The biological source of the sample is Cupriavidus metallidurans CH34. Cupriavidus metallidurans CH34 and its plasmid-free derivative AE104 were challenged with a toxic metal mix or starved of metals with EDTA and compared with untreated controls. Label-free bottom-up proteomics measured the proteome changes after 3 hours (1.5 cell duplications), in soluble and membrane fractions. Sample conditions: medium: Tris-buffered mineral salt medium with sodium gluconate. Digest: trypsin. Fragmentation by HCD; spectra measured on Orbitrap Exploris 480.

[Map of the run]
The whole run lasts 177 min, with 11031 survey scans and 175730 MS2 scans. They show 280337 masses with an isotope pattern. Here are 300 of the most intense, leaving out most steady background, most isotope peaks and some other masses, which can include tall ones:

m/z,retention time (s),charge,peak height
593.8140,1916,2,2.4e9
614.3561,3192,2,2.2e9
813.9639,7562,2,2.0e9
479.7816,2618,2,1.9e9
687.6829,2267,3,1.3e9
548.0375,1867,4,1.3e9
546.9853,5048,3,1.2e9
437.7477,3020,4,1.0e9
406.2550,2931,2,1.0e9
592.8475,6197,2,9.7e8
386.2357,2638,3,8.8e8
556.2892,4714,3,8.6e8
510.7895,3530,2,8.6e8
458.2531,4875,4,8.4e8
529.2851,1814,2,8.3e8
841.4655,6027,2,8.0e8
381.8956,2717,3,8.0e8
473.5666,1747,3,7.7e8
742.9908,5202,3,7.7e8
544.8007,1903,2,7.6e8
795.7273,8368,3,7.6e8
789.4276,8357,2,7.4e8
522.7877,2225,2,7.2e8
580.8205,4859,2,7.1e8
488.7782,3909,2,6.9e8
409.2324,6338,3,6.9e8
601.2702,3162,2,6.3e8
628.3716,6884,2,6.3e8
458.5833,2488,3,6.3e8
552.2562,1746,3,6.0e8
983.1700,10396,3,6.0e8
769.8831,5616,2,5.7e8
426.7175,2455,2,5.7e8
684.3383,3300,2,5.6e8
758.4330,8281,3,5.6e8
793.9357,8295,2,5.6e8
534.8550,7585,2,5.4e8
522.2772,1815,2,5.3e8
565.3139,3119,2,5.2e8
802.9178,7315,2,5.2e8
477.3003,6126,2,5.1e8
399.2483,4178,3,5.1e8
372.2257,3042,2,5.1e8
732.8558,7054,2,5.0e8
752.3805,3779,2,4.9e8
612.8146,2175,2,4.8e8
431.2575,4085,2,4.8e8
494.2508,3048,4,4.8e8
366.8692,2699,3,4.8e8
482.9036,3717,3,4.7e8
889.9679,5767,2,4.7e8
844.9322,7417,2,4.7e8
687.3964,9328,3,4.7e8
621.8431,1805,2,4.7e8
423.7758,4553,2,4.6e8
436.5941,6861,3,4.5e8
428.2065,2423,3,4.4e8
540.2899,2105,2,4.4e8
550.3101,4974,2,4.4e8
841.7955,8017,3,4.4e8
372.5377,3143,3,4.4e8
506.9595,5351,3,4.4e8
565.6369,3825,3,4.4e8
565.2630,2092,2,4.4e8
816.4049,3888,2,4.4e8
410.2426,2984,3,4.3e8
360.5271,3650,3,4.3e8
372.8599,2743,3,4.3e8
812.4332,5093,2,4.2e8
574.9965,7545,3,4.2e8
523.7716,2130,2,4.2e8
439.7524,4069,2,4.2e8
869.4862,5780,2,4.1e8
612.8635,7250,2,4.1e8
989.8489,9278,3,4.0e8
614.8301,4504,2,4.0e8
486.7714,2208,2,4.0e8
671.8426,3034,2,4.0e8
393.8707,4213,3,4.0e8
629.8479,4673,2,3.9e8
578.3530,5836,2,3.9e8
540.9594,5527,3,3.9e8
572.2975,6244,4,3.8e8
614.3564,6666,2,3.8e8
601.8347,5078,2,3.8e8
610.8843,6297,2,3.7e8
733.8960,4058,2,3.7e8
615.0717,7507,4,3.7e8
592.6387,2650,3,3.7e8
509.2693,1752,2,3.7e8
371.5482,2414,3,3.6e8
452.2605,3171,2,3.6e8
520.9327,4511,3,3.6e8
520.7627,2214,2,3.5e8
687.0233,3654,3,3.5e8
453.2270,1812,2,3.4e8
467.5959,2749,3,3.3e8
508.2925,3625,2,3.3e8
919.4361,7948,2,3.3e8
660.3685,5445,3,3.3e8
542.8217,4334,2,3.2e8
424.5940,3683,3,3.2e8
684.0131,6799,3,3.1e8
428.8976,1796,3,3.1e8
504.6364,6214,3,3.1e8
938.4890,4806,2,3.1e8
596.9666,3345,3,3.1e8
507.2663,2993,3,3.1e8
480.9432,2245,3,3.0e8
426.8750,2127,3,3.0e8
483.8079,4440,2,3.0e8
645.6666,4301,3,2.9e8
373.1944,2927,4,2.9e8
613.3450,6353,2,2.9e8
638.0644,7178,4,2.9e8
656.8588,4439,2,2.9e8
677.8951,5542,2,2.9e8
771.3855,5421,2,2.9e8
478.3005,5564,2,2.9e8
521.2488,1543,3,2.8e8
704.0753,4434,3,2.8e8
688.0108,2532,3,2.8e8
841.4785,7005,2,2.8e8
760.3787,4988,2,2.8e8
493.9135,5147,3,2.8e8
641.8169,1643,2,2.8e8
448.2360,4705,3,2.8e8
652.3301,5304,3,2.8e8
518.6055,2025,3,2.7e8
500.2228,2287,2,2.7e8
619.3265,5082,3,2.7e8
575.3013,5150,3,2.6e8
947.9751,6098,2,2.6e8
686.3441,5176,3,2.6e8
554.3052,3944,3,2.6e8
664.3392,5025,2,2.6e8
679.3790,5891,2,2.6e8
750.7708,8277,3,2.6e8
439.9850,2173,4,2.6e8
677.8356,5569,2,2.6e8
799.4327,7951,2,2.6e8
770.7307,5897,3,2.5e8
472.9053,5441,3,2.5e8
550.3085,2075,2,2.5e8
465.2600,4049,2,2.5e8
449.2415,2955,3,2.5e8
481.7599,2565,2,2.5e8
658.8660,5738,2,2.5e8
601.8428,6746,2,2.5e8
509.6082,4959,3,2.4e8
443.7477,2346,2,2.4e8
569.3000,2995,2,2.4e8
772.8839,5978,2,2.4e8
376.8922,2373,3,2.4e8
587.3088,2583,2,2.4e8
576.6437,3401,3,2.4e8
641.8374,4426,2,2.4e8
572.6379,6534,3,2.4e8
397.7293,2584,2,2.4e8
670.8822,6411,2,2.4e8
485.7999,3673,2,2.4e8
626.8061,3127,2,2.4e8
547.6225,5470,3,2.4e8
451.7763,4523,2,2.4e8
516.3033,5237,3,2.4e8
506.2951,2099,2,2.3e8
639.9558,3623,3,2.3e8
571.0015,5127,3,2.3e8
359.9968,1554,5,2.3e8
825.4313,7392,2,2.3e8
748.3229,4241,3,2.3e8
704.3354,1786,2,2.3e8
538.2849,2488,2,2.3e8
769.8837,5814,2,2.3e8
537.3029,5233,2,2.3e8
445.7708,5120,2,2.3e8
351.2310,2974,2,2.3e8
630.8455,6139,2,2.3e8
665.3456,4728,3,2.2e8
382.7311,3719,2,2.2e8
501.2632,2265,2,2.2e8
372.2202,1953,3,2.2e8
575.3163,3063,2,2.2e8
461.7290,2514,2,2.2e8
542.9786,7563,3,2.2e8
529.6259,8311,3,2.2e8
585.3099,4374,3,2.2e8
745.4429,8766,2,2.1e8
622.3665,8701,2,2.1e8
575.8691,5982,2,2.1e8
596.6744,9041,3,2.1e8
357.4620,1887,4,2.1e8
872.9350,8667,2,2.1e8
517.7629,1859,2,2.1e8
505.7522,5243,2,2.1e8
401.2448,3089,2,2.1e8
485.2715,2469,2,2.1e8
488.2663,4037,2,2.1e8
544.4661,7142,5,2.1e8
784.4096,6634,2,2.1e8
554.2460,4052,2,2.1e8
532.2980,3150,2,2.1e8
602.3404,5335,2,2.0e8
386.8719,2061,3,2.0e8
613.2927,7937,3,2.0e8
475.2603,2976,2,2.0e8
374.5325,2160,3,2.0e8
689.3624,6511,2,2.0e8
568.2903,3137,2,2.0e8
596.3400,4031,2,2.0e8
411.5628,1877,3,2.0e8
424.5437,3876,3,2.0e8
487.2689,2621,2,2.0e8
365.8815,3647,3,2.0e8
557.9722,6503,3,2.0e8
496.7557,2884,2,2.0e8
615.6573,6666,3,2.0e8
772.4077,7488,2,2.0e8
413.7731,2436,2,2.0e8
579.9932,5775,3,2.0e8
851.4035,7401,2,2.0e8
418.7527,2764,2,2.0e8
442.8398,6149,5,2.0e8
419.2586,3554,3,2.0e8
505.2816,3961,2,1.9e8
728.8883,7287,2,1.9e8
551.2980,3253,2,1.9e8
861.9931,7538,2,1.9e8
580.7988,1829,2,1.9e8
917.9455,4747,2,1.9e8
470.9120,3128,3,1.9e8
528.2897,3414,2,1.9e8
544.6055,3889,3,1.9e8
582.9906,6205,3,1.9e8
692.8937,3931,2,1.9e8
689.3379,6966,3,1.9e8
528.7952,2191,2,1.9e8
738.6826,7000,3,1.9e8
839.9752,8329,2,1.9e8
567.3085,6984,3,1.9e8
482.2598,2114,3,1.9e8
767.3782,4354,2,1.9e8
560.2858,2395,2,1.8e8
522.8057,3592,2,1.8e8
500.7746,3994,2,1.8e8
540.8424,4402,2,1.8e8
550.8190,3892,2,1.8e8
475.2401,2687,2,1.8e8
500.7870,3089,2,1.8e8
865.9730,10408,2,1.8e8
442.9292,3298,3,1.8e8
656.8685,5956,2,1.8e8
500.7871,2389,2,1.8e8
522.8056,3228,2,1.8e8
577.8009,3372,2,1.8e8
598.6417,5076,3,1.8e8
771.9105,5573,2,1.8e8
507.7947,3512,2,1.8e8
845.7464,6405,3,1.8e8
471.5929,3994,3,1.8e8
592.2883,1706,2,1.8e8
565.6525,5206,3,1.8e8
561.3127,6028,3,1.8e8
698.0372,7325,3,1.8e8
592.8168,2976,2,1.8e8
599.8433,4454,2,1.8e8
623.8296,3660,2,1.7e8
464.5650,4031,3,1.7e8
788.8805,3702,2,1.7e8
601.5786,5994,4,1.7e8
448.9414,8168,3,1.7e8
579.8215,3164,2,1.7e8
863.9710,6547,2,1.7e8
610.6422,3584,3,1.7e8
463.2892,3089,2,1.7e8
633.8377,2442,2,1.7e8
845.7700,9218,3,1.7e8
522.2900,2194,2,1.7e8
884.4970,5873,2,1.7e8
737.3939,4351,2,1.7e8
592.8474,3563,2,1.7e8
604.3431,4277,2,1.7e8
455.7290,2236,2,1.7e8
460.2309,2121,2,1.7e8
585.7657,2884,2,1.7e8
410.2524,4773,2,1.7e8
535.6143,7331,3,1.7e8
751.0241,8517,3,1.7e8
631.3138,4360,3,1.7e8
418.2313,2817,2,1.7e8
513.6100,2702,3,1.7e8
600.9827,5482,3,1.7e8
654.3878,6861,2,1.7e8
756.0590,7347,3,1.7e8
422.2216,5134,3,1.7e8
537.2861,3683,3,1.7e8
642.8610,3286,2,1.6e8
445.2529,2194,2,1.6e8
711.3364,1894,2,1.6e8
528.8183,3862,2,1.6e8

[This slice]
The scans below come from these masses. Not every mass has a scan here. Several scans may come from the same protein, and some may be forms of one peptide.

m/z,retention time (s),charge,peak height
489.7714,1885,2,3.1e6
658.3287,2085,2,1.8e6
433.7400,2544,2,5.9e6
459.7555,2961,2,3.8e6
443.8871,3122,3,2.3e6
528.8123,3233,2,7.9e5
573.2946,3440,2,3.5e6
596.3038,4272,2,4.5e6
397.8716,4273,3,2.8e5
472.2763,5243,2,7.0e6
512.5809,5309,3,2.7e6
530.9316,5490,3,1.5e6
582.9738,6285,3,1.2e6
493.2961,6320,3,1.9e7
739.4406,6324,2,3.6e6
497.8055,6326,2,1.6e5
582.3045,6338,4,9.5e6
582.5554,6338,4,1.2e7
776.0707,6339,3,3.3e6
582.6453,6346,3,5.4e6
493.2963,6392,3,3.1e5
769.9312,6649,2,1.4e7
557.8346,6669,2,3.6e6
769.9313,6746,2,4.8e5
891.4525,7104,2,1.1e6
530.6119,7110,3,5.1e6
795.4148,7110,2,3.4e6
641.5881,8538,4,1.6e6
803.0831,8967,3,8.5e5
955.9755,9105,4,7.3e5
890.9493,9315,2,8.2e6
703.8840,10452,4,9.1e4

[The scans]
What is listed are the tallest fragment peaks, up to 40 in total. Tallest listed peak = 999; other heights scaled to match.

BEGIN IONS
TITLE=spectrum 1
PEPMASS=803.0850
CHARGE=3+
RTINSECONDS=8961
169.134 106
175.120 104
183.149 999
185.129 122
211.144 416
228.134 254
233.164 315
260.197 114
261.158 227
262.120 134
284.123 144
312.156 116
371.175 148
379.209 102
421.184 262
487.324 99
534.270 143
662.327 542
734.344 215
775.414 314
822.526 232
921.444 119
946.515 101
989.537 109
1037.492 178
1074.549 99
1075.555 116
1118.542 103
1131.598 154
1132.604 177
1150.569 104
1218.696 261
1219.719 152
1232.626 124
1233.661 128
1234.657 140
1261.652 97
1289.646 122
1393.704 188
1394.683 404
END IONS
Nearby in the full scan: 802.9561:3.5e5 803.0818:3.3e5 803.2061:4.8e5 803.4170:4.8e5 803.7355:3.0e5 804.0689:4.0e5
Assigned peaks:
ion	m/z
y3	421.184
y4	534.270
y7	775.414
y9	989.537
b2	261.158
b6	662.327
b12	1289.646
a2	233.164
a12	1261.652
Suggested sequence: LFGTQDRLESAAETLLGALC[+57.0215]NK (0.90)
From: Transcriptional regulator, TetR family (Rmet_4188, Q1LFM1)

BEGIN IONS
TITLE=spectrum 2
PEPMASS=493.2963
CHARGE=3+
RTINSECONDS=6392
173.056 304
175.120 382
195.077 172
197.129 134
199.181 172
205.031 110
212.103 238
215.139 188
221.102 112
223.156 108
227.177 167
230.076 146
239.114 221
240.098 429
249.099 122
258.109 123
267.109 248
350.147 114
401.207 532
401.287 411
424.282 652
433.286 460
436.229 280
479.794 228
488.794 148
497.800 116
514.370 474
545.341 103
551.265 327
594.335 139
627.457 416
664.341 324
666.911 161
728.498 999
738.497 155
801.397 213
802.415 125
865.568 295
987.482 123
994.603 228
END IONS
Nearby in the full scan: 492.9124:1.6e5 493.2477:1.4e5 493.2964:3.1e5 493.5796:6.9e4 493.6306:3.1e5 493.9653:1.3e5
Assigned peaks:
ion	m/z
y1	175.120
y3	401.287
y4	514.370
y5	627.457
y6	728.498
y7	865.568
y7^2+	433.286
y8	994.603
y8^2+	497.800
b2	258.109
y7-H2O^2+	424.282
y8-H2O^2+	488.794
y9-H2O^2+	545.341
b2-H2O	240.098
int TL-H2O	197.129
int LL-CO	199.181
int TL	215.139
int HT-H2O	221.102
int LL	227.177
int HT	239.114
int EH-H2O	249.099
int EH	267.109
Suggested sequence: EQLLEHTLILIR (0.99)
From: Transcriptional regulator, TetR family (Rmet_4188, Q1LFM1)
Probable second peptide in the scan: DGGFLSVHIDFNR [z=3] - b2 173.056, b3 230.076, y3 436.229, y5 664.341, y6 801.397

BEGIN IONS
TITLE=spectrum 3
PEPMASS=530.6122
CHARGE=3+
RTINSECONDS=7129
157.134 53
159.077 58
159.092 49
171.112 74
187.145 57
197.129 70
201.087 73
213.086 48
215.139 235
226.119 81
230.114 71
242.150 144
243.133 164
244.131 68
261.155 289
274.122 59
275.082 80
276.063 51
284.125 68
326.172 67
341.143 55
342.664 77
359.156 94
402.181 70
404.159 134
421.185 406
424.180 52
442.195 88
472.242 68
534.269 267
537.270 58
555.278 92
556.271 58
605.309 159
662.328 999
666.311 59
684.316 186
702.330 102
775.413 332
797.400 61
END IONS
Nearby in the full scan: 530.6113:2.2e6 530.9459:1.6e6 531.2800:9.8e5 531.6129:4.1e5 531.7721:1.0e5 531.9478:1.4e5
Relative to scan 1, the neutral mass is about 817.42 Da lighter. Recurring here: that scan's y3, y4 and y7.
Assigned peaks:
ion	m/z
y2	261.155
y3	421.185
y4	534.269
y5	605.309
y6	662.328
y7	775.413
b2	243.133
b5	472.242
b7	702.330
y2-NH3	244.131
y3-NH3	404.159
b7-H2O	684.316
b8-H2O	797.400
a2	215.139
int SA	159.077
int LG	171.112
int AE	201.087
int SAA	230.114
int LGA	242.150
int LC[+57.0215]	274.122
int C[+57.0215]N	275.082
int ESAA	359.156
int GALC[+57.0215]	402.181
Suggested sequence: LESAAETLLGALC[+57.0215]NK (0.99)
From: Transcriptional regulator, TetR family (Rmet_4188, Q1LFM1)

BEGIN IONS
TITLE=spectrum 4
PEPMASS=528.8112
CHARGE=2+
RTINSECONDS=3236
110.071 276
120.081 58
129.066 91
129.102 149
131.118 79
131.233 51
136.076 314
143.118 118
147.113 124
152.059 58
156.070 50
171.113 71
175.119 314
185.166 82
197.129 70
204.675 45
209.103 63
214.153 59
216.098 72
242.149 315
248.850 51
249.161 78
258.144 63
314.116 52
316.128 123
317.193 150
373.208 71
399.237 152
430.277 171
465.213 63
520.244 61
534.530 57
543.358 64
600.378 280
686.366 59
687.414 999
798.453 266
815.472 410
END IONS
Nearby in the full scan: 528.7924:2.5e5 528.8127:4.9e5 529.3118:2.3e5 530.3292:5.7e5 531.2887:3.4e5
Assigned peaks:
ion	m/z
y1	175.119
y3	317.193
y4	430.277
y5	543.358
y6	600.378
y7	687.414
y8	815.472
b2	129.066
b3	242.149
y8-NH3	798.453
y8-H2O^2+	399.237
a3	214.153
int GL-CO	143.118
int GL	171.113
int QS	216.098
int SGL	258.144
Suggested sequence: GALQSGLIAAR (0.99)
From: Transcriptional regulator, TetR family (Rmet_4188, Q1LFM1)

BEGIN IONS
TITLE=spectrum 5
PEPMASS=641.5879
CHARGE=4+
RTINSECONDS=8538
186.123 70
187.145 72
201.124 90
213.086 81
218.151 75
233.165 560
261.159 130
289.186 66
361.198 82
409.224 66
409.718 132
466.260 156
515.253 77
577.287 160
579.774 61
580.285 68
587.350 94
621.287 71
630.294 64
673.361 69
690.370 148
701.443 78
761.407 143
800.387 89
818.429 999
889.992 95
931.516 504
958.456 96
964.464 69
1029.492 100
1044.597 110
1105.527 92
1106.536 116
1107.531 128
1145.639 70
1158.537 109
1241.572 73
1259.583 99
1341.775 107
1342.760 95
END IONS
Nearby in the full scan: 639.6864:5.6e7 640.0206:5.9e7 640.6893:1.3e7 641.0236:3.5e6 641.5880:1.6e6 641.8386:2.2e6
Compared with scan 1, this peptide measures about 156.09 Da heavier. The peaks in common include that scan's b2. Shifted by that mass: scan 1's b6 to 818.429 (b7 here), y3 to 577.287 (y4 here), y4 to 690.370 (y5 here), y9 to 1145.639 (y10 here).
Assigned peaks:
ion	m/z
y4	577.287
y5	690.370
y6	761.407
y9	1044.597
y10	1145.639
y12^2+	673.361
b2	261.159
b7	818.429
b7^2+	409.718
b8	931.516
b8^2+	466.260
a2	233.165
Suggested sequence: LFGTQDRLESAAETLLGALC[+57.0215]NKR (0.90)
From: Transcriptional regulator, TetR family (Rmet_4188, Q1LFM1)

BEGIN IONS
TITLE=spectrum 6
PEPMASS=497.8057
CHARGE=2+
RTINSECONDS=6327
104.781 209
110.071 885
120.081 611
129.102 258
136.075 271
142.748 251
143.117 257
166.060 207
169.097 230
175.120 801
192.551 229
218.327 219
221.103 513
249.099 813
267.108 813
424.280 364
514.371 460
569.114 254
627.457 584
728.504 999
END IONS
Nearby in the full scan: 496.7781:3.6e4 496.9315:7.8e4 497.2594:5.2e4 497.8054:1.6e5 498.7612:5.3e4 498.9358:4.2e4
Relative to scan 2, the neutral mass is about 483.27 Da lighter. The peaks in common include that scan's y1, y4, y5 and y6.
Assigned peaks:
ion	m/z
y1	175.120
y4	514.371
y5	627.457
y6	728.504
b2	267.108
y7-H2O^2+	424.280
b2-H2O	249.099
immonium H	110.071
Suggested sequence: EHTLILIR (0.99)
From: Transcriptional regulator, TetR family (Rmet_4188, Q1LFM1)

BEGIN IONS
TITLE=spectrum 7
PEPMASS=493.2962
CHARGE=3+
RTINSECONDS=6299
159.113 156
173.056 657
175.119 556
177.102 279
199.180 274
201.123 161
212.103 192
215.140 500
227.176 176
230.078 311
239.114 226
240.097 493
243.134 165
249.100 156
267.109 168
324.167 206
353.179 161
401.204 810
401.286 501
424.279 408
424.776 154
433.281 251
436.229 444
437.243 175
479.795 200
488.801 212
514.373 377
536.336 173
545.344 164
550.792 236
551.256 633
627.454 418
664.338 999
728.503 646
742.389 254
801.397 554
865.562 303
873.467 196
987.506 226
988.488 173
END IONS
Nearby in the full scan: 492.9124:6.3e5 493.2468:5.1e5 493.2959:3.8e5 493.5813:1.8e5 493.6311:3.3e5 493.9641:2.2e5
Same precursor as scan 2, but 2 min earlier. The peaks in common include scan 2's y1, y3, y4, y5, y6, y7 and y7^2+.
Assigned peaks:
ion	m/z
y1	175.119
y3	401.286
y4	514.373
y5	627.454
y6	728.503
y7	865.562
y7^2+	433.281
y7-H2O^2+	424.279
y7-NH3^2+	424.776
y8-H2O^2+	488.801
y9-H2O^2+	545.344
b2-H2O	240.097
b3-H2O	353.179
Suggested sequence: EQLLEHTLILIR (0.99)
From: Transcriptional regulator, TetR family (Rmet_4188, Q1LFM1)
Probable second peptide in the scan: DGGFLSVHIDFNR [z=3] - b2 173.056, b3 230.078, y3 436.229, y4 551.256, y5 664.338, y6 801.397, y8 987.506

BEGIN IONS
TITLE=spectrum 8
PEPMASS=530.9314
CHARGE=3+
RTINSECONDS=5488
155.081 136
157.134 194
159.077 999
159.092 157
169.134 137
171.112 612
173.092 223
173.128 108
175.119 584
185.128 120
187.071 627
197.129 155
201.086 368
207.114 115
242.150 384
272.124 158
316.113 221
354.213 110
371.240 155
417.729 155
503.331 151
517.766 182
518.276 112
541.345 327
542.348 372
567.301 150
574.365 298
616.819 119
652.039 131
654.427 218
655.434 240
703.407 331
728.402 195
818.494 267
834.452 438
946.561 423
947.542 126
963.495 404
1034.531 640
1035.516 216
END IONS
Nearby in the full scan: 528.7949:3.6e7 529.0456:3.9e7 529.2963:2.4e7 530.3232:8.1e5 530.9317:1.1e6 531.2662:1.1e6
Assigned peaks:
ion	m/z
y1	175.119
y4	503.331
y5	574.365
y6	703.407
y7	834.452
y7^2+	417.729
y8	963.495
y9	1034.531
y9^2+	517.766
y10^2+	567.301
b2	187.071
b3	316.113
a2	159.077
int AV	171.112
int AE-CO	173.092
int AE	201.086
int AAV	242.150
int AEA	272.124
Suggested sequence: DAEAAVAEMEASLKR (0.99)
From: Transcriptional regulator, GntR-family (HTH) (Rmet_5532, Q1LBT5)

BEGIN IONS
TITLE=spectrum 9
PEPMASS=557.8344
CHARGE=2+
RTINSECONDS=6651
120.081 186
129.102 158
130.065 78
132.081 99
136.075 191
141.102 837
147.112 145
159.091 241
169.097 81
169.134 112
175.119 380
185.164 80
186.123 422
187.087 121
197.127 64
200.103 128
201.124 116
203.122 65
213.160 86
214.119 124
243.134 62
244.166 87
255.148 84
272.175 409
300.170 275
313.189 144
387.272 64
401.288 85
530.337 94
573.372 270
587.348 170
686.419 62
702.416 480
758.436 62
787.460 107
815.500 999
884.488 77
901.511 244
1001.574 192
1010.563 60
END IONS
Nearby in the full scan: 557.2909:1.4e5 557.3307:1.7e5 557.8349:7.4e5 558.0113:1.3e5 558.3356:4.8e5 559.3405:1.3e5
Assigned peaks:
ion	m/z
y1	175.119
y3	387.272
y5	573.372
y6	702.416
y7	815.500
y8	1001.574
b2	300.170
a2	272.175
int VI-CO	185.164
int VI	213.160
int LE	243.134
immonium W	159.091
Suggested sequence: IWLESVIVR (0.99)
From: Transcriptional regulator, GntR-family (HTH) (Rmet_5532, Q1LBT5)

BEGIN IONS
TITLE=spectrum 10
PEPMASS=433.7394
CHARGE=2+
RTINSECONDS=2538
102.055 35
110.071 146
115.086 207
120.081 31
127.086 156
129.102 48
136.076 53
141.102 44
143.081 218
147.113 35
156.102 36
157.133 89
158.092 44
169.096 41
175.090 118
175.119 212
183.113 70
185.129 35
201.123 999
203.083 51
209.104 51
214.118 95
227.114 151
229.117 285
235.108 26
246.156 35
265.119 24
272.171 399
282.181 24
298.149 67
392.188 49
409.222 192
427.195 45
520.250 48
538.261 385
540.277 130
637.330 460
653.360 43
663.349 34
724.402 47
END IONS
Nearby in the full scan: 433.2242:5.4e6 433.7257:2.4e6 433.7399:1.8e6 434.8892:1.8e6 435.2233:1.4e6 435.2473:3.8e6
Assigned peaks:
ion	m/z
y2	227.114
y3	298.149
y4	427.195
y5	540.277
y6	653.360
y7	724.402
b2	143.081
b3	214.118
y2-H2O	209.104
a2	115.086
immonium E	102.055
immonium H	110.071
Suggested sequence: AAALLEAHA (0.99)
From: Transcriptional regulator, TetR family (Rmet_4188, Q1LFM1)

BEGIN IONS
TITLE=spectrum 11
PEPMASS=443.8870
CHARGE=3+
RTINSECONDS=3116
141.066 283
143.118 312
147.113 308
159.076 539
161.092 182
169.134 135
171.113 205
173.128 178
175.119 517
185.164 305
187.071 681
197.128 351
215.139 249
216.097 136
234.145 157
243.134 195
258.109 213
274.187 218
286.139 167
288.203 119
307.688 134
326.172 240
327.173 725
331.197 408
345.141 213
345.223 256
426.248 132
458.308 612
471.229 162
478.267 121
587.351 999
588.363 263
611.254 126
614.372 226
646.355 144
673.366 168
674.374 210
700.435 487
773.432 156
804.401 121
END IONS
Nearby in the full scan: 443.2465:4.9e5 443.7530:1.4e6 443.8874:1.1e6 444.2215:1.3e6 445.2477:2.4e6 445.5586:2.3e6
Assigned peaks:
ion	m/z
y1	147.113
y2	234.145
y3	331.197
y4	478.267
y6	804.401
y7^2+	471.229
b3-H2O	258.109
a2	161.092
Suggested sequence: TSSIHYYFPSK (0.90)
From: Transcriptional regulator, TetR family (Rmet_4188, Q1LFM1)

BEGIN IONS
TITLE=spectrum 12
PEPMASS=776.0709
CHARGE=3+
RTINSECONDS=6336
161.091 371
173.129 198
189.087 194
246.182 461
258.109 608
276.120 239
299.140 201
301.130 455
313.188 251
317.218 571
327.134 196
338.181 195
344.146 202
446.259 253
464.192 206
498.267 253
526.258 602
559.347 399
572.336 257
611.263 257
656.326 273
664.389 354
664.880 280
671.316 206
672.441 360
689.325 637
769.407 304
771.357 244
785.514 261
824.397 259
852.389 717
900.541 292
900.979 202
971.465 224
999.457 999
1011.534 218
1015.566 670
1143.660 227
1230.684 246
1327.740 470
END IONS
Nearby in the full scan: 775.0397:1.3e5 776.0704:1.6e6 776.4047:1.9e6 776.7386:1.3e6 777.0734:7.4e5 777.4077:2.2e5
Compared with scan 11, the neutral mass is about 996.55 Da heavier. Shifted by that mass: that scan's y1 to 1143.660 (y10 here), y2 to 1230.684 (y11 here), y3 to 1327.740 (y12 here).
Assigned peaks:
ion	m/z
y2	246.182
y3	317.218
y4	446.259
y5	559.347
y6	672.441
y7	785.514
y8	900.541
y9	1015.566
y10	1143.660
y10^2+	572.336
y11	1230.684
y12	1327.740
y15^2+	900.979
b2	189.087
b3	276.120
b5	526.258
b6	689.325
b7	852.389
b8	999.457
b11^2+	656.326
b13^2+	771.357
b3-H2O	258.109
b6-H2O	671.316
a2	161.091
a5	498.267
a7	824.397
a8	971.465
int YY-CO	299.140
int HY	301.130
int PSK	313.188
int YY	327.134
int SIH	338.181
int DDL	344.146
int HYY	464.192
int HYYF	611.263
Suggested sequence: TSSIHYYFPSKDDLILEAVK (0.99)
From: Transcriptional regulator, TetR family (Rmet_4188, Q1LFM1)

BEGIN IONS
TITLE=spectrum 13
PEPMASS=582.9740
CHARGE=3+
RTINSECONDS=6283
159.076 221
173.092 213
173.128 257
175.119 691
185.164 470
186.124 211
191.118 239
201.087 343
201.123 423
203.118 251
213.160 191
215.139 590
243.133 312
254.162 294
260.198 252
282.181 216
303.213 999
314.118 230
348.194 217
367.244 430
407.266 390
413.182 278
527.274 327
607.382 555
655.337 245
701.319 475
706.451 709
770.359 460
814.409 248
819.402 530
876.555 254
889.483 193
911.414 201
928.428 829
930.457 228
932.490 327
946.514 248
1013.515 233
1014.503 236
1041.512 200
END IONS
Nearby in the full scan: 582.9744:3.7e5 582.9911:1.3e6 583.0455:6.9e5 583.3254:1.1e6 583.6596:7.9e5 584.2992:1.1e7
Relative to scan 3, this peptide measures about 157.09 Da heavier. Recurring here: that scan's b2. Shifted by that mass: scan 3's y6 to 819.402 (y7 here), y7 to 932.490 (y8 here).
Assigned peaks:
ion	m/z
y1	175.119
y2	303.213
y7	819.402
y8	932.490
b2	243.133
a2	215.139
Suggested sequence: LESAAETLLGALC[+57.0215]N[+0.9840]KR (0.60)
From: Transcriptional regulator, TetR family (Rmet_4188, Q1LFM1), if the peptide is right

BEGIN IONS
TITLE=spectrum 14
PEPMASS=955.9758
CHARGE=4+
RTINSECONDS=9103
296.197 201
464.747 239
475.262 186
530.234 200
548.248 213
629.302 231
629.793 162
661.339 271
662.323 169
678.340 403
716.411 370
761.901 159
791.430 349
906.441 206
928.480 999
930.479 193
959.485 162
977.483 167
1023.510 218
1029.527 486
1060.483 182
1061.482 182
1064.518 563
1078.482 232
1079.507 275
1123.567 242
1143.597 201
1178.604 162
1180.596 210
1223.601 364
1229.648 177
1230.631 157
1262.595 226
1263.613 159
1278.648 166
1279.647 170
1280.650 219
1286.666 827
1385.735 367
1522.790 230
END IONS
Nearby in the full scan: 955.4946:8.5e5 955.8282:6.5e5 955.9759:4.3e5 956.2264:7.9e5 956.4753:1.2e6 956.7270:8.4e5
Assigned peaks:
ion	m/z
y4	475.262
y6	716.411
y8	928.480
y8^2+	464.747
y9	1029.527
y11	1229.648
y12	1286.666
y13	1385.735
y14	1522.790
y14^2+	761.901
y22^2+	1223.601
b7	548.248
b8	661.339
b13	1078.482
b15	1262.595
b7-H2O	530.234
b13-H2O	1060.483
b13-H2O M+1	1061.482
Suggested sequence: GASGGAFISEGSGLAISNSLMDLYHVGSITPDQLTQAR (0.90)
From: Transcriptional regulator, GntR-family (HTH) (Rmet_5532, Q1LBT5)

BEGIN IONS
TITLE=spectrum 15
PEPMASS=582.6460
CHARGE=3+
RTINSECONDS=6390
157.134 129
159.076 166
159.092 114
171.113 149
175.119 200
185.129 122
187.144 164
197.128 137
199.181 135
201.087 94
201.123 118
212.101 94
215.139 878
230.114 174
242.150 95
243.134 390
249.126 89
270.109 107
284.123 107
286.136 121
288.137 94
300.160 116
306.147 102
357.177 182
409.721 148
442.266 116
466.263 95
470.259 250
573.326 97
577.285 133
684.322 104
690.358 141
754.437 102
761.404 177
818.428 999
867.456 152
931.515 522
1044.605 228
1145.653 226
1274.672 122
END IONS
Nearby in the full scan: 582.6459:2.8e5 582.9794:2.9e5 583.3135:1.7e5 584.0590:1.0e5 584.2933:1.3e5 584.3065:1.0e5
Compared with scan 3, the neutral mass is about 156.10 Da heavier. Recurring here: that scan's b2. Shifted by that mass: scan 3's y3 to 577.285 (y4 here), y4 to 690.358 (y5 here), y5 to 761.404 (y6 here), y6 to 818.428 (y7 here), y7 to 931.515 (y8 here).
Assigned peaks:
ion	m/z
y1	175.119
y4	577.285
y5	690.358
y6	761.404
y7	818.428
y7^2+	409.721
y8	931.515
y8^2+	466.263
y9	1044.605
y10	1145.653
y10^2+	573.326
y11	1274.672
b2	243.134
b7-H2O	684.322
a2	215.139
int AL-CO	157.134
int SA	159.076
int LG	171.113
int AL	185.129
int AE	201.087
int SAA-H2O	212.101
int SAA	230.114
int LGA	242.150
Suggested sequence: LESAAETLLGALC[+57.0215]NKR (0.99)
From: Transcriptional regulator, TetR family (Rmet_4188, Q1LFM1)

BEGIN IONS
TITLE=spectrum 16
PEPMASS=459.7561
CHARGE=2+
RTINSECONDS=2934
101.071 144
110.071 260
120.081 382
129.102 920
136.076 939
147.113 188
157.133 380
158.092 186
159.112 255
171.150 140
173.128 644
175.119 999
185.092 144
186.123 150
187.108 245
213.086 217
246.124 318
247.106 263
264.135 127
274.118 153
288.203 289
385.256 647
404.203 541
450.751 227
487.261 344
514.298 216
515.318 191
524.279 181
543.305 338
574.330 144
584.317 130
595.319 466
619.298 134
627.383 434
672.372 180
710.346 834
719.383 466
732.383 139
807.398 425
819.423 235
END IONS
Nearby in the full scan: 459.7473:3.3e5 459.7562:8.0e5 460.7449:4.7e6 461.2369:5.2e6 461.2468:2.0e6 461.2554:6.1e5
Assigned peaks:
ion	m/z
y1	175.119
y2	288.203
y3	385.256
y4	514.298
y5	627.383
y1-NH3	158.092
b2-H2O	274.118
a1	101.071
a2	264.135
prec-H2O^2+	450.751
immonium Y	136.076
Suggested sequence: QYLEPLR (0.90)
From: Transcriptional regulator, TetR family (Rmet_4188, Q1LFM1)
Probable second peptide in the scan: LPDAFTTR [z=2] - y4 524.279, y5 595.319, y6 710.346, y7 807.398

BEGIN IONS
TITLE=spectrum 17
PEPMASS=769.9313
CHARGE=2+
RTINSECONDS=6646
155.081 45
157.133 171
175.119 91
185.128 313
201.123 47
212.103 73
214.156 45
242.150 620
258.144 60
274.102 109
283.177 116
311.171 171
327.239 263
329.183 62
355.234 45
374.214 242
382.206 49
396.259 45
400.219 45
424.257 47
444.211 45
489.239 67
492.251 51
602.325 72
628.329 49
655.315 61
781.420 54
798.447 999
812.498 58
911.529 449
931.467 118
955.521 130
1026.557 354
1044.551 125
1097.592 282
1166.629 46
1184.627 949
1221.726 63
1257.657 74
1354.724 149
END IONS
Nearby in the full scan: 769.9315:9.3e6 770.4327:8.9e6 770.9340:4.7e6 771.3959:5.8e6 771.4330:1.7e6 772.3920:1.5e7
Assigned peaks:
ion	m/z
y1	175.119
y3	374.214
y4	489.239
y5	602.325
y7	798.447
y8	911.529
y9	1026.557
y10	1097.592
y11	1184.627
y13	1354.724
b2	185.128
b3	242.150
b4	355.234
b7	628.329
y7-NH3	781.420
b5-H2O	424.257
a2	157.133
a3	214.156
a4	327.239
int IS	201.123
int GIS	258.144
int SAD	274.102
int AGIS	329.183
Suggested sequence: LAGISADLPVLDQAR (0.99)
From: Transcriptional regulator, TetR family (Rmet_4188, Q1LFM1)

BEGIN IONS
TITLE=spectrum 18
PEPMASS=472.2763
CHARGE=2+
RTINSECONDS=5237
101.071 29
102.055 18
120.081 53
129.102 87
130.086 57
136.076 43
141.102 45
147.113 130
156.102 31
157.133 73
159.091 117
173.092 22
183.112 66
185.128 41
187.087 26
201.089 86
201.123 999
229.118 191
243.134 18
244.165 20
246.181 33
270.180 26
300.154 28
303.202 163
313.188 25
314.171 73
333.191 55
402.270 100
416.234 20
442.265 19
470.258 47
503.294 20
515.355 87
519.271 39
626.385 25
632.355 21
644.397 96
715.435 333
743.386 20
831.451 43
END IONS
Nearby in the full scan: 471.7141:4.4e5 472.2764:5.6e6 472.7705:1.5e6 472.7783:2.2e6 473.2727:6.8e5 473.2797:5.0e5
Assigned peaks:
ion	m/z
y1	147.113
y2	246.181
y3	303.202
y4	402.270
y5	515.355
y6	644.397
y7	715.435
b2	229.118
b3	300.154
y1-H2O	129.102
y1-NH3	130.086
y6-H2O	626.385
a2	201.123
int AE-CO	173.092
int AE	201.089
int EL	243.134
int LVG	270.180
int LAE	314.171
immonium E	102.055
Suggested sequence: DLAELVGVK (0.99)
From: Transcriptional regulator, TetR family (Rmet_4188, Q1LFM1)
Probable second peptide in the scan: LAQLWWK [z=2] - b2 185.128, b3 313.188, y2 333.191, y3 519.271, y4 632.355, y6 831.451

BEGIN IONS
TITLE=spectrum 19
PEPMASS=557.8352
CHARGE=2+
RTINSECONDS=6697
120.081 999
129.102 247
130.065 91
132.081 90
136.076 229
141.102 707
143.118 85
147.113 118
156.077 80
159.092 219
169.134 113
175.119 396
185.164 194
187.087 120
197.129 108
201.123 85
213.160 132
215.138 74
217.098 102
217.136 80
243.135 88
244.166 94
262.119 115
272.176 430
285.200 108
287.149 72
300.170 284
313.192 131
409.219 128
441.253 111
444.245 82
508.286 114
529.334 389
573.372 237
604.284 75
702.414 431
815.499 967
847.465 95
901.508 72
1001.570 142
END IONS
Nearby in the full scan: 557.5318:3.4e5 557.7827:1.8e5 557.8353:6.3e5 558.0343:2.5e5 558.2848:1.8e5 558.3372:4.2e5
The same precursor as scan 9. Shared peaks include scan 9's b2, y1, y5, y6, y7 and y8.
Assigned peaks:
ion	m/z
y1	175.119
y5	573.372
y6	702.414
y7	815.499
y8	1001.570
b2	300.170
a2	272.176
immonium W	159.092
Suggested sequence: IWLESVIVR (0.99)
From: Transcriptional regulator, GntR-family (HTH) (Rmet_5532, Q1LBT5)

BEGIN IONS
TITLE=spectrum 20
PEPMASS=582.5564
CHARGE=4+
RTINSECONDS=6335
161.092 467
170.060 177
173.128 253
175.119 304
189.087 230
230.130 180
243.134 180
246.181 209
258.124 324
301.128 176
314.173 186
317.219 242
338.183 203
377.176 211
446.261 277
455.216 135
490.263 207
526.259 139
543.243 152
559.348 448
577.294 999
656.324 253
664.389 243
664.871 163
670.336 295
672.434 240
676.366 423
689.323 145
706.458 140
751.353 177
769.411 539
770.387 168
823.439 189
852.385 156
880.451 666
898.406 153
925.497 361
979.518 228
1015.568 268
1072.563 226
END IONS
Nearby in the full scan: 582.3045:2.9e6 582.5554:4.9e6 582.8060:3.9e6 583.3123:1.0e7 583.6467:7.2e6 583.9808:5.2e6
Assigned peaks:
ion	m/z
y2	246.181
y3	317.219
y4	446.261
y5	559.348
y6	672.434
y9	1015.568
y12^2+	664.389
b2	189.087
b5	526.259
b6	689.323
b7	852.385
b11^2+	656.324
a2	161.092
int LEA	314.173
int SIH	338.183
int PSKDD	543.243
Suggested sequence: TSSIHYYFPSKDDLILEAVK with an M+1 precursor (0.99)
From: Transcriptional regulator, TetR family (Rmet_4188, Q1LFM1)

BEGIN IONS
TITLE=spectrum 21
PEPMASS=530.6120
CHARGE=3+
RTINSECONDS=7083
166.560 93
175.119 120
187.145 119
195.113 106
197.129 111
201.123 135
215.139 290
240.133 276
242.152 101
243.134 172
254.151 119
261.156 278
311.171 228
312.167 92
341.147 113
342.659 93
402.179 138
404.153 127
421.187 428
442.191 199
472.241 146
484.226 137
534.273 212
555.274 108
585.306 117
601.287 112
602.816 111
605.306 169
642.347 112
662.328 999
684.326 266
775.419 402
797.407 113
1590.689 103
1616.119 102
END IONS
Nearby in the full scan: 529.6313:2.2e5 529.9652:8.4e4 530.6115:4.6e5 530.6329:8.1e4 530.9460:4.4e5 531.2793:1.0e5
The same precursor as scan 3. Recurring here: that scan's b2, b5, y2, y3, y4, y5, y6 and y7.
Assigned peaks:
ion	m/z
y2	261.156
y3	421.187
y4	534.273
y5	605.306
y6	662.328
y7	775.419
b2	243.134
b5	472.241
b6	601.287
y3-NH3	404.153
b7-H2O	684.326
b8-H2O	797.407
a2	215.139
int LGA	242.152
int GALC[+57.0215]	402.179
Suggested sequence: LESAAETLLGALC[+57.0215]NK (0.99)
From: Transcriptional regulator, TetR family (Rmet_4188, Q1LFM1)

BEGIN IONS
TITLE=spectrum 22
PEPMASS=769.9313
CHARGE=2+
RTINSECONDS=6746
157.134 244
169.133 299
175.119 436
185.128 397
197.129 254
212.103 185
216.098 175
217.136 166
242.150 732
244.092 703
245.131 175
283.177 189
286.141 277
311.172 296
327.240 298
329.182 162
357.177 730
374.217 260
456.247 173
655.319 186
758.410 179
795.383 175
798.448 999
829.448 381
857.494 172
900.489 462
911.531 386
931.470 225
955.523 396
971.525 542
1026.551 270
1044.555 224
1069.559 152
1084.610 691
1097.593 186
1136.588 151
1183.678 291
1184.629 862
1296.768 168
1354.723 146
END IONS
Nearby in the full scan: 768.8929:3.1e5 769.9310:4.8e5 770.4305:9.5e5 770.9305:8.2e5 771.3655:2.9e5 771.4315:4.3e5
The same precursor as scan 17, but 2 min later. Shared peaks include that scan's y1, y3, y7, y8, y9, y10, y11 and y13.
Assigned peaks:
ion	m/z
y1	175.119
y3	374.217
y7	798.448
y8	911.531
y9	1026.551
y10	1097.593
y11	1184.629
y13	1354.723
b2	185.128
b3	242.150
a2	157.134
int AGIS	329.182
int LDQ	357.177
int VLDQ	456.247
Suggested sequence: LAGISADLPVLDQAR (0.99)
From: Transcriptional regulator, TetR family (Rmet_4188, Q1LFM1)

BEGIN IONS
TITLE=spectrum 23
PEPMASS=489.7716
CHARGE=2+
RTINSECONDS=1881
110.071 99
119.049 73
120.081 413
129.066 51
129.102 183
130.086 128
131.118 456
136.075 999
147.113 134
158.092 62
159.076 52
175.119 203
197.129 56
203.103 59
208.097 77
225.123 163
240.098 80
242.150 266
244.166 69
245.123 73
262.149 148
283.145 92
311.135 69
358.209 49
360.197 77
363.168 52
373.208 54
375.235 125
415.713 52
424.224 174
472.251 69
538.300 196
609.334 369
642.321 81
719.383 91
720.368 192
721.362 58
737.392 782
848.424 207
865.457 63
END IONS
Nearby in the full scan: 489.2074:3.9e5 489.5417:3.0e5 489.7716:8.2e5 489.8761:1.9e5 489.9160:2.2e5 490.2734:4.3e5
Assigned peaks:
ion	m/z
y1	175.119
y2	262.149
y3	375.235
y4	538.300
y5	609.334
y6	737.392
y7	865.457
b2	242.150
y1-NH3	158.092
y2-NH3	245.123
y3-NH3	358.209
y6-H2O	719.383
y6-NH3	720.368
y6-H2O^2+	360.197
y7-NH3	848.424
b2-NH3	225.123
b4-NH3	424.224
int QAY	363.168
immonium Y	136.075
Suggested sequence: LQQAYLSR (0.99)
From: Transcriptional regulator, GntR-family (HTH) (Rmet_5532, Q1LBT5)

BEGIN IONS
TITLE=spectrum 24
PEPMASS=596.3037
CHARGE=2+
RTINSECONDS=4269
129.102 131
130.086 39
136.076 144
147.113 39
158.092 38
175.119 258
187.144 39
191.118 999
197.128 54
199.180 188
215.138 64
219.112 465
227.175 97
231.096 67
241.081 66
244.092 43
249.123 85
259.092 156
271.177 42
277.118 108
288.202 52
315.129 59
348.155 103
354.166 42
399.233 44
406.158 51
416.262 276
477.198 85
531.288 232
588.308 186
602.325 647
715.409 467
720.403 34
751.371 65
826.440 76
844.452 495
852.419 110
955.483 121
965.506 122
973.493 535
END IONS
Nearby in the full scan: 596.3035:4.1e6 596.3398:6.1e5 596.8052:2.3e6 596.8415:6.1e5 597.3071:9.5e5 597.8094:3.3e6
Assigned peaks:
ion	m/z
y1	175.119
y2	288.202
y3	416.262
y4	531.288
y5	602.325
y6	715.409
y7	844.452
y8	973.493
b2	219.112
b3	348.155
b4	477.198
y1-NH3	158.092
y2-NH3	271.177
y3-NH3	399.233
y7-H2O	826.440
y8-H2O	955.483
a2	191.118
int EE-CO	231.096
int EE-H2O	241.081
int DQ	244.092
int FE-CO	249.123
int EE	259.092
int FE	277.118
int ADQ	315.129
int FEE	406.158
Suggested sequence: AFEEIADQIR (0.99)
From: Transcriptional regulator, GntR-family (HTH) (Rmet_5532, Q1LBT5)
Probable second peptide in the scan: LIITYPASTGR [z=2] - b2 227.175, y6 588.308, y7 751.371, y8 852.419, y9 965.506

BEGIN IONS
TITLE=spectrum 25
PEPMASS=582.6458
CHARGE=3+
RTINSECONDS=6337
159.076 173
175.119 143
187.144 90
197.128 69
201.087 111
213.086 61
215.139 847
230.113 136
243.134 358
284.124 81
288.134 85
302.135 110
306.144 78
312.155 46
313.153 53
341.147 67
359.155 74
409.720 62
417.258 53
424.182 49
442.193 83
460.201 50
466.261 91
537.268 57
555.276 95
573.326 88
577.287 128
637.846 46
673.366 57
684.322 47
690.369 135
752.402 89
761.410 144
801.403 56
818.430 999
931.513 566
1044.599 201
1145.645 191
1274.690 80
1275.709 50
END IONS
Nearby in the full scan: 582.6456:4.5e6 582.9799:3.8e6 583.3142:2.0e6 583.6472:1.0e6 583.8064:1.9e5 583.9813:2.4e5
The same precursor as scan 15. Recurring here: scan 15's y7, y7^2+, y8, y8^2+, y9, y10, y10^2+ and y11.
Assigned peaks:
ion	m/z
y1	175.119
y3	417.258
y4	577.287
y5	690.369
y6	761.410
y7	818.430
y7^2+	409.720
y8	931.513
y8^2+	466.261
y9	1044.599
y10	1145.645
y10^2+	573.326
y11	1274.690
y11^2+	637.846
y12^2+	673.366
y14^2+	752.402
b2	243.134
y7-NH3	801.403
b3-H2O	312.155
b7-H2O	684.322
a2	215.139
int SA	159.076
int AE	201.087
int SAA	230.113
int AET-H2O	284.124
int AET	302.135
int ESAA	359.155
Suggested sequence: LESAAETLLGALC[+57.0215]NKR (0.99)
From: Transcriptional regulator, TetR family (Rmet_4188, Q1LFM1)

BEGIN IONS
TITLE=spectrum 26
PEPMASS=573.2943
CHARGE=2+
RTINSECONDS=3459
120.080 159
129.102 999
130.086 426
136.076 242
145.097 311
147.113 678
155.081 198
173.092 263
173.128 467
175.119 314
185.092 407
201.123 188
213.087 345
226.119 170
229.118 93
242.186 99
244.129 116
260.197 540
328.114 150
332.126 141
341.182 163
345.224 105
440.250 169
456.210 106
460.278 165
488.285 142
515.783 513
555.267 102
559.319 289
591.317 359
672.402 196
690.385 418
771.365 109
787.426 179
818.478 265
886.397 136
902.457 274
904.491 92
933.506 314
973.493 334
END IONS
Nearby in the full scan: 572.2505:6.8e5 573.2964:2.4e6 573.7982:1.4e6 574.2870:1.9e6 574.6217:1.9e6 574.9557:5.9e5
Assigned peaks:
ion	m/z
y1	175.119
y4	488.285
y5	559.319
y6	672.402
y7	787.426
y8	902.457
y9	973.493
b2	173.092
b3	244.129
b2-H2O	155.081
b3-H2O	226.119
a2	145.097
Suggested sequence: ATADDLAALER (0.99)
From: Transcriptional regulator, GntR-family (HTH) (Rmet_5532, Q1LBT5)

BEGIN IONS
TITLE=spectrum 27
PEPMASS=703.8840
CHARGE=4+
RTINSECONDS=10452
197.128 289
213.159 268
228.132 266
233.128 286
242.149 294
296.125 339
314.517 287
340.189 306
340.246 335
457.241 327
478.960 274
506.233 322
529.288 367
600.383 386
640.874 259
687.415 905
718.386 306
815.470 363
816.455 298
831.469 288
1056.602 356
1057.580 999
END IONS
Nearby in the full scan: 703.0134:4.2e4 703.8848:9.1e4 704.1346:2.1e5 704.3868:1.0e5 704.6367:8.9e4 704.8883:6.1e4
Against scan 4, this peptide measures about 1755.90 Da heavier. Shared peaks include that scan's y6, y7 and y8.
Assigned peaks:
ion	m/z
y6	600.383
y7	687.415
y8	815.470
y11	1056.602
b3-H2O	296.125
int GAL	242.149
Suggested sequence: DTPYPVPPAMLAQVIYGALQSGLIAAR (0.60)
From: Transcriptional regulator, TetR family (Rmet_4188, Q1LFM1), if the peptide is right

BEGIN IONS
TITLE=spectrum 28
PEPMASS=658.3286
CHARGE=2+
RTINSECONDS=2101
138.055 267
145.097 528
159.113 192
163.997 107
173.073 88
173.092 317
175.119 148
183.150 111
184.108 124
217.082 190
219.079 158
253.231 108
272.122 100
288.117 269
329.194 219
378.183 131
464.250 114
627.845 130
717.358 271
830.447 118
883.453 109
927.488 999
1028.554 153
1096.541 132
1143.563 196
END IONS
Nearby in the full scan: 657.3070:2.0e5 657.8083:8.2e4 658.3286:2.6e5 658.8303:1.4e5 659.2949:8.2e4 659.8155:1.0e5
Assigned peaks:
ion	m/z
y1	175.119
y6	717.358
y7	830.447
y8	927.488
y8^2+	464.250
y9	1028.554
y10	1143.563
b2	173.092
b3	288.117
a2	145.097
int DT	217.082
Suggested sequence: TADTPLETNTPR (0.99)
From: Transcriptional regulator, GntR-family (HTH) (Rmet_5532, Q1LBT5)

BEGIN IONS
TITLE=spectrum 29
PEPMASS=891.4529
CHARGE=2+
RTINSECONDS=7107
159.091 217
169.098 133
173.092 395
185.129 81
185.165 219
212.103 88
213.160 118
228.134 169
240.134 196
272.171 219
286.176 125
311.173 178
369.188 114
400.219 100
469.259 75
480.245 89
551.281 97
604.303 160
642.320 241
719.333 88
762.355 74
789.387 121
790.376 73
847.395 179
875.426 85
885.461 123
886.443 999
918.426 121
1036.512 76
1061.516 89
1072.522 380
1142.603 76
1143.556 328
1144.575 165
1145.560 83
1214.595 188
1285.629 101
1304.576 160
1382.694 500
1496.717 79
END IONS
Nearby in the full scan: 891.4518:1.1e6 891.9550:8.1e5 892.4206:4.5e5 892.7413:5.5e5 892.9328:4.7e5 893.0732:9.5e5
Assigned peaks:
ion	m/z
y10	1214.595
y11	1285.629
y12	1382.694
b4	400.219
b5-NH3	480.245
b6-NH3	551.281
Suggested sequence: NALTPAMTVALTEM[+15.9949]FR (0.35); else NALTPAM[+15.9949]TVALTEMFR (0.20)
The doubt is over which residue is modified.
From: Enoyl-CoA hydratase/isomerase (Rmet_5521, Q1LBU6), if the peptide is right

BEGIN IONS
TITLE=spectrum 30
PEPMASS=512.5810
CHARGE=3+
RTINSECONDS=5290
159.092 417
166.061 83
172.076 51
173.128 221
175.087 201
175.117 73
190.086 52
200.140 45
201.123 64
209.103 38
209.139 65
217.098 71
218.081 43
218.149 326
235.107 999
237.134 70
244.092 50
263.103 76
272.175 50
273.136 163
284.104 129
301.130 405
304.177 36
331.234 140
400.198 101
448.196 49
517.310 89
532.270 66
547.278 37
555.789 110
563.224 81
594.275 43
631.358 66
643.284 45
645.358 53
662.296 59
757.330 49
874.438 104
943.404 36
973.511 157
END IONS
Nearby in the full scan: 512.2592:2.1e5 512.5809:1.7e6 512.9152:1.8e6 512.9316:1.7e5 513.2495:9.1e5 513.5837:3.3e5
Assigned peaks:
ion	m/z
y2	218.149
y3	331.234
y4	517.310
y5	631.358
y7	874.438
y8	973.511
y9^2+	555.789
b2	263.103
b4	563.224
b5	662.296
y2-H2O	200.140
y2-NH3	201.123
y9-NH3^2+	547.278
a2	235.107
int HV-CO	209.139
int HV	237.134
int NE	244.092
int YH-CO	273.136
int YH	301.130
int YHV	400.198
int FYH	448.196
immonium W	159.092
Suggested sequence: DFYHVNENWLAK (0.99)
From: Transcriptional regulator, TetR family (Rmet_4188, Q1LFM1)

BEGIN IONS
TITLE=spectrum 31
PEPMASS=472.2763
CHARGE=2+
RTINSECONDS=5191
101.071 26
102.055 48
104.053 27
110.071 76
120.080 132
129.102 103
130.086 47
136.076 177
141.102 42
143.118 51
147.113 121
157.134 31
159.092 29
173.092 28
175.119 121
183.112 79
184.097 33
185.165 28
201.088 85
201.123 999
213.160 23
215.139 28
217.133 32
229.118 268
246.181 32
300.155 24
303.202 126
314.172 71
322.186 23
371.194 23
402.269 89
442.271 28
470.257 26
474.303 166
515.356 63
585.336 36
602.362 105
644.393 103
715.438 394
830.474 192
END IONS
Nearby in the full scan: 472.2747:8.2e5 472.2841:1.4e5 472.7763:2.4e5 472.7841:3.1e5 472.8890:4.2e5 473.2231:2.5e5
The same precursor as scan 18. Recurring here: scan 18's b3, y1, y2, y3, y4, y5, y6 and y7.
Assigned peaks:
ion	m/z
y1	147.113
y2	246.181
y3	303.202
y4	402.269
y5	515.356
y6	644.393
y7	715.438
b2	229.118
b3	300.155
y1-H2O	129.102
y1-NH3	130.086
a2	201.123
int AE-CO	173.092
int LV-CO	185.165
int AE	201.088
int LV	213.160
int LAE	314.172
immonium E	102.055
Suggested sequence: DLAELVGVK (0.99)
From: Transcriptional regulator, TetR family (Rmet_4188, Q1LFM1)
Probable second peptide in the scan: IDLQSVLR [z=2] - y1 175.119, b4 470.257, y4 474.303, y5 602.362, y7 830.474

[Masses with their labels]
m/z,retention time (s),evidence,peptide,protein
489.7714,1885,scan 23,LQQAYLSR,"Transcriptional regulator, GntR-family (HTH) (Q1LBT5)"
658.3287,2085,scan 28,TADTPLETNTPR,"Transcriptional regulator, GntR-family (HTH) (Q1LBT5)"
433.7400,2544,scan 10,AAALLEAHA,"Transcriptional regulator, TetR family (Q1LFM1)"
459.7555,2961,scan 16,QYLEPLR,"Transcriptional regulator, TetR family (Q1LFM1)"
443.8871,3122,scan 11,TSSIHYYFPSK,"Transcriptional regulator, TetR family (Q1LFM1)"
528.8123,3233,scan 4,GALQSGLIAAR,"Transcriptional regulator, TetR family (Q1LFM1)"
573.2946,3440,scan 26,ATADDLAALER,"Transcriptional regulator, GntR-family (HTH) (Q1LBT5)"
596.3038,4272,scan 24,AFEEIADQIR,"Transcriptional regulator, GntR-family (HTH) (Q1LBT5)"
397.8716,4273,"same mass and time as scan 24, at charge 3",AFEEIADQIR,"Transcriptional regulator, GntR-family (HTH) (Q1LBT5)"
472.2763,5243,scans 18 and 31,DLAELVGVK,"Transcriptional regulator, TetR family (Q1LFM1)"
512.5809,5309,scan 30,DFYHVNENWLAK,"Transcriptional regulator, TetR family (Q1LFM1)"
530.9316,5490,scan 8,DAEAAVAEMEASLKR,"Transcriptional regulator, GntR-family (HTH) (Q1LBT5)"
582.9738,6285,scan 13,LESAAETLLGALC[+57.0215]N[+0.9840]KR (uncertain),"Transcriptional regulator, TetR family (Q1LFM1), if the peptide is right"
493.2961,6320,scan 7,EQLLEHTLILIR,"Transcriptional regulator, TetR family (Q1LFM1)"
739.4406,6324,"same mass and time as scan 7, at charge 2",EQLLEHTLILIR,"Transcriptional regulator, TetR family (Q1LFM1)"
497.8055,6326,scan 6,EHTLILIR,"Transcriptional regulator, TetR family (Q1LFM1)"
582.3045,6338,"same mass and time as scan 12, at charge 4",TSSIHYYFPSKDDLILEAVK,"Transcriptional regulator, TetR family (Q1LFM1)"
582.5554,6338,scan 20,TSSIHYYFPSKDDLILEAVK with an M+1 precursor,"Transcriptional regulator, TetR family (Q1LFM1)"
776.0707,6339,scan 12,TSSIHYYFPSKDDLILEAVK,"Transcriptional regulator, TetR family (Q1LFM1)"
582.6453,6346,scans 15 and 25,LESAAETLLGALC[+57.0215]NKR,"Transcriptional regulator, TetR family (Q1LFM1)"
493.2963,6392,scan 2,EQLLEHTLILIR,"Transcriptional regulator, TetR family (Q1LFM1)"
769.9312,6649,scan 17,LAGISADLPVLDQAR,"Transcriptional regulator, TetR family (Q1LFM1)"
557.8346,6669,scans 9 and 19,IWLESVIVR,"Transcriptional regulator, GntR-family (HTH) (Q1LBT5)"
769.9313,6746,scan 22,LAGISADLPVLDQAR,"Transcriptional regulator, TetR family (Q1LFM1)"
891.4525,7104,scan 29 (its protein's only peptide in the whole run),NALTPAMTVALTEM[+15.9949]FR (only a guess),"Enoyl-CoA hydratase/isomerase (Q1LBU6), if the peptide is right (rests on one peptide)"
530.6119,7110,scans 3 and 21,LESAAETLLGALC[+57.0215]NK,"Transcriptional regulator, TetR family (Q1LFM1)"
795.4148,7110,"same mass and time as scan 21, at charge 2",LESAAETLLGALC[+57.0215]NK,"Transcriptional regulator, TetR family (Q1LFM1)"
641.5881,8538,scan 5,LFGTQDRLESAAETLLGALC[+57.0215]NKR,"Transcriptional regulator, TetR family (Q1LFM1)"
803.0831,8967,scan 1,LFGTQDRLESAAETLLGALC[+57.0215]NK,"Transcriptional regulator, TetR family (Q1LFM1)"
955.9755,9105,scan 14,GASGGAFISEGSGLAISNSLMDLYHVGSITPDQLTQAR,"Transcriptional regulator, GntR-family (HTH) (Q1LBT5)"
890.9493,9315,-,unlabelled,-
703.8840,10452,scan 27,DTPYPVPPAMLAQVIYGALQSGLIAAR (uncertain),"Transcriptional regulator, TetR family (Q1LFM1), if the peptide is right"

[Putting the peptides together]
- Scans 1, 2, 3, 4, 5, 6, 7, 10, 11, 12, 15, 16, 17, 18, 20, 21, 22, 25, 30 and 31: 14 peptides of Transcriptional regulator, TetR family (Rmet_4188, Q1LFM1). These scans cover residues 20-31, 42-70, 80-101, 132-143 and 169-211 of its 211 residues. Scans 13 and 27 may belong here too.
- Scans 8, 9, 14, 19, 23, 24, 26 and 28: 7 peptides of Transcriptional regulator, GntR-family (HTH) (Rmet_5532, Q1LBT5). These scans cover residues 7-18, 27-36, 85-131, 137-147 and 225-247 of its 267 residues.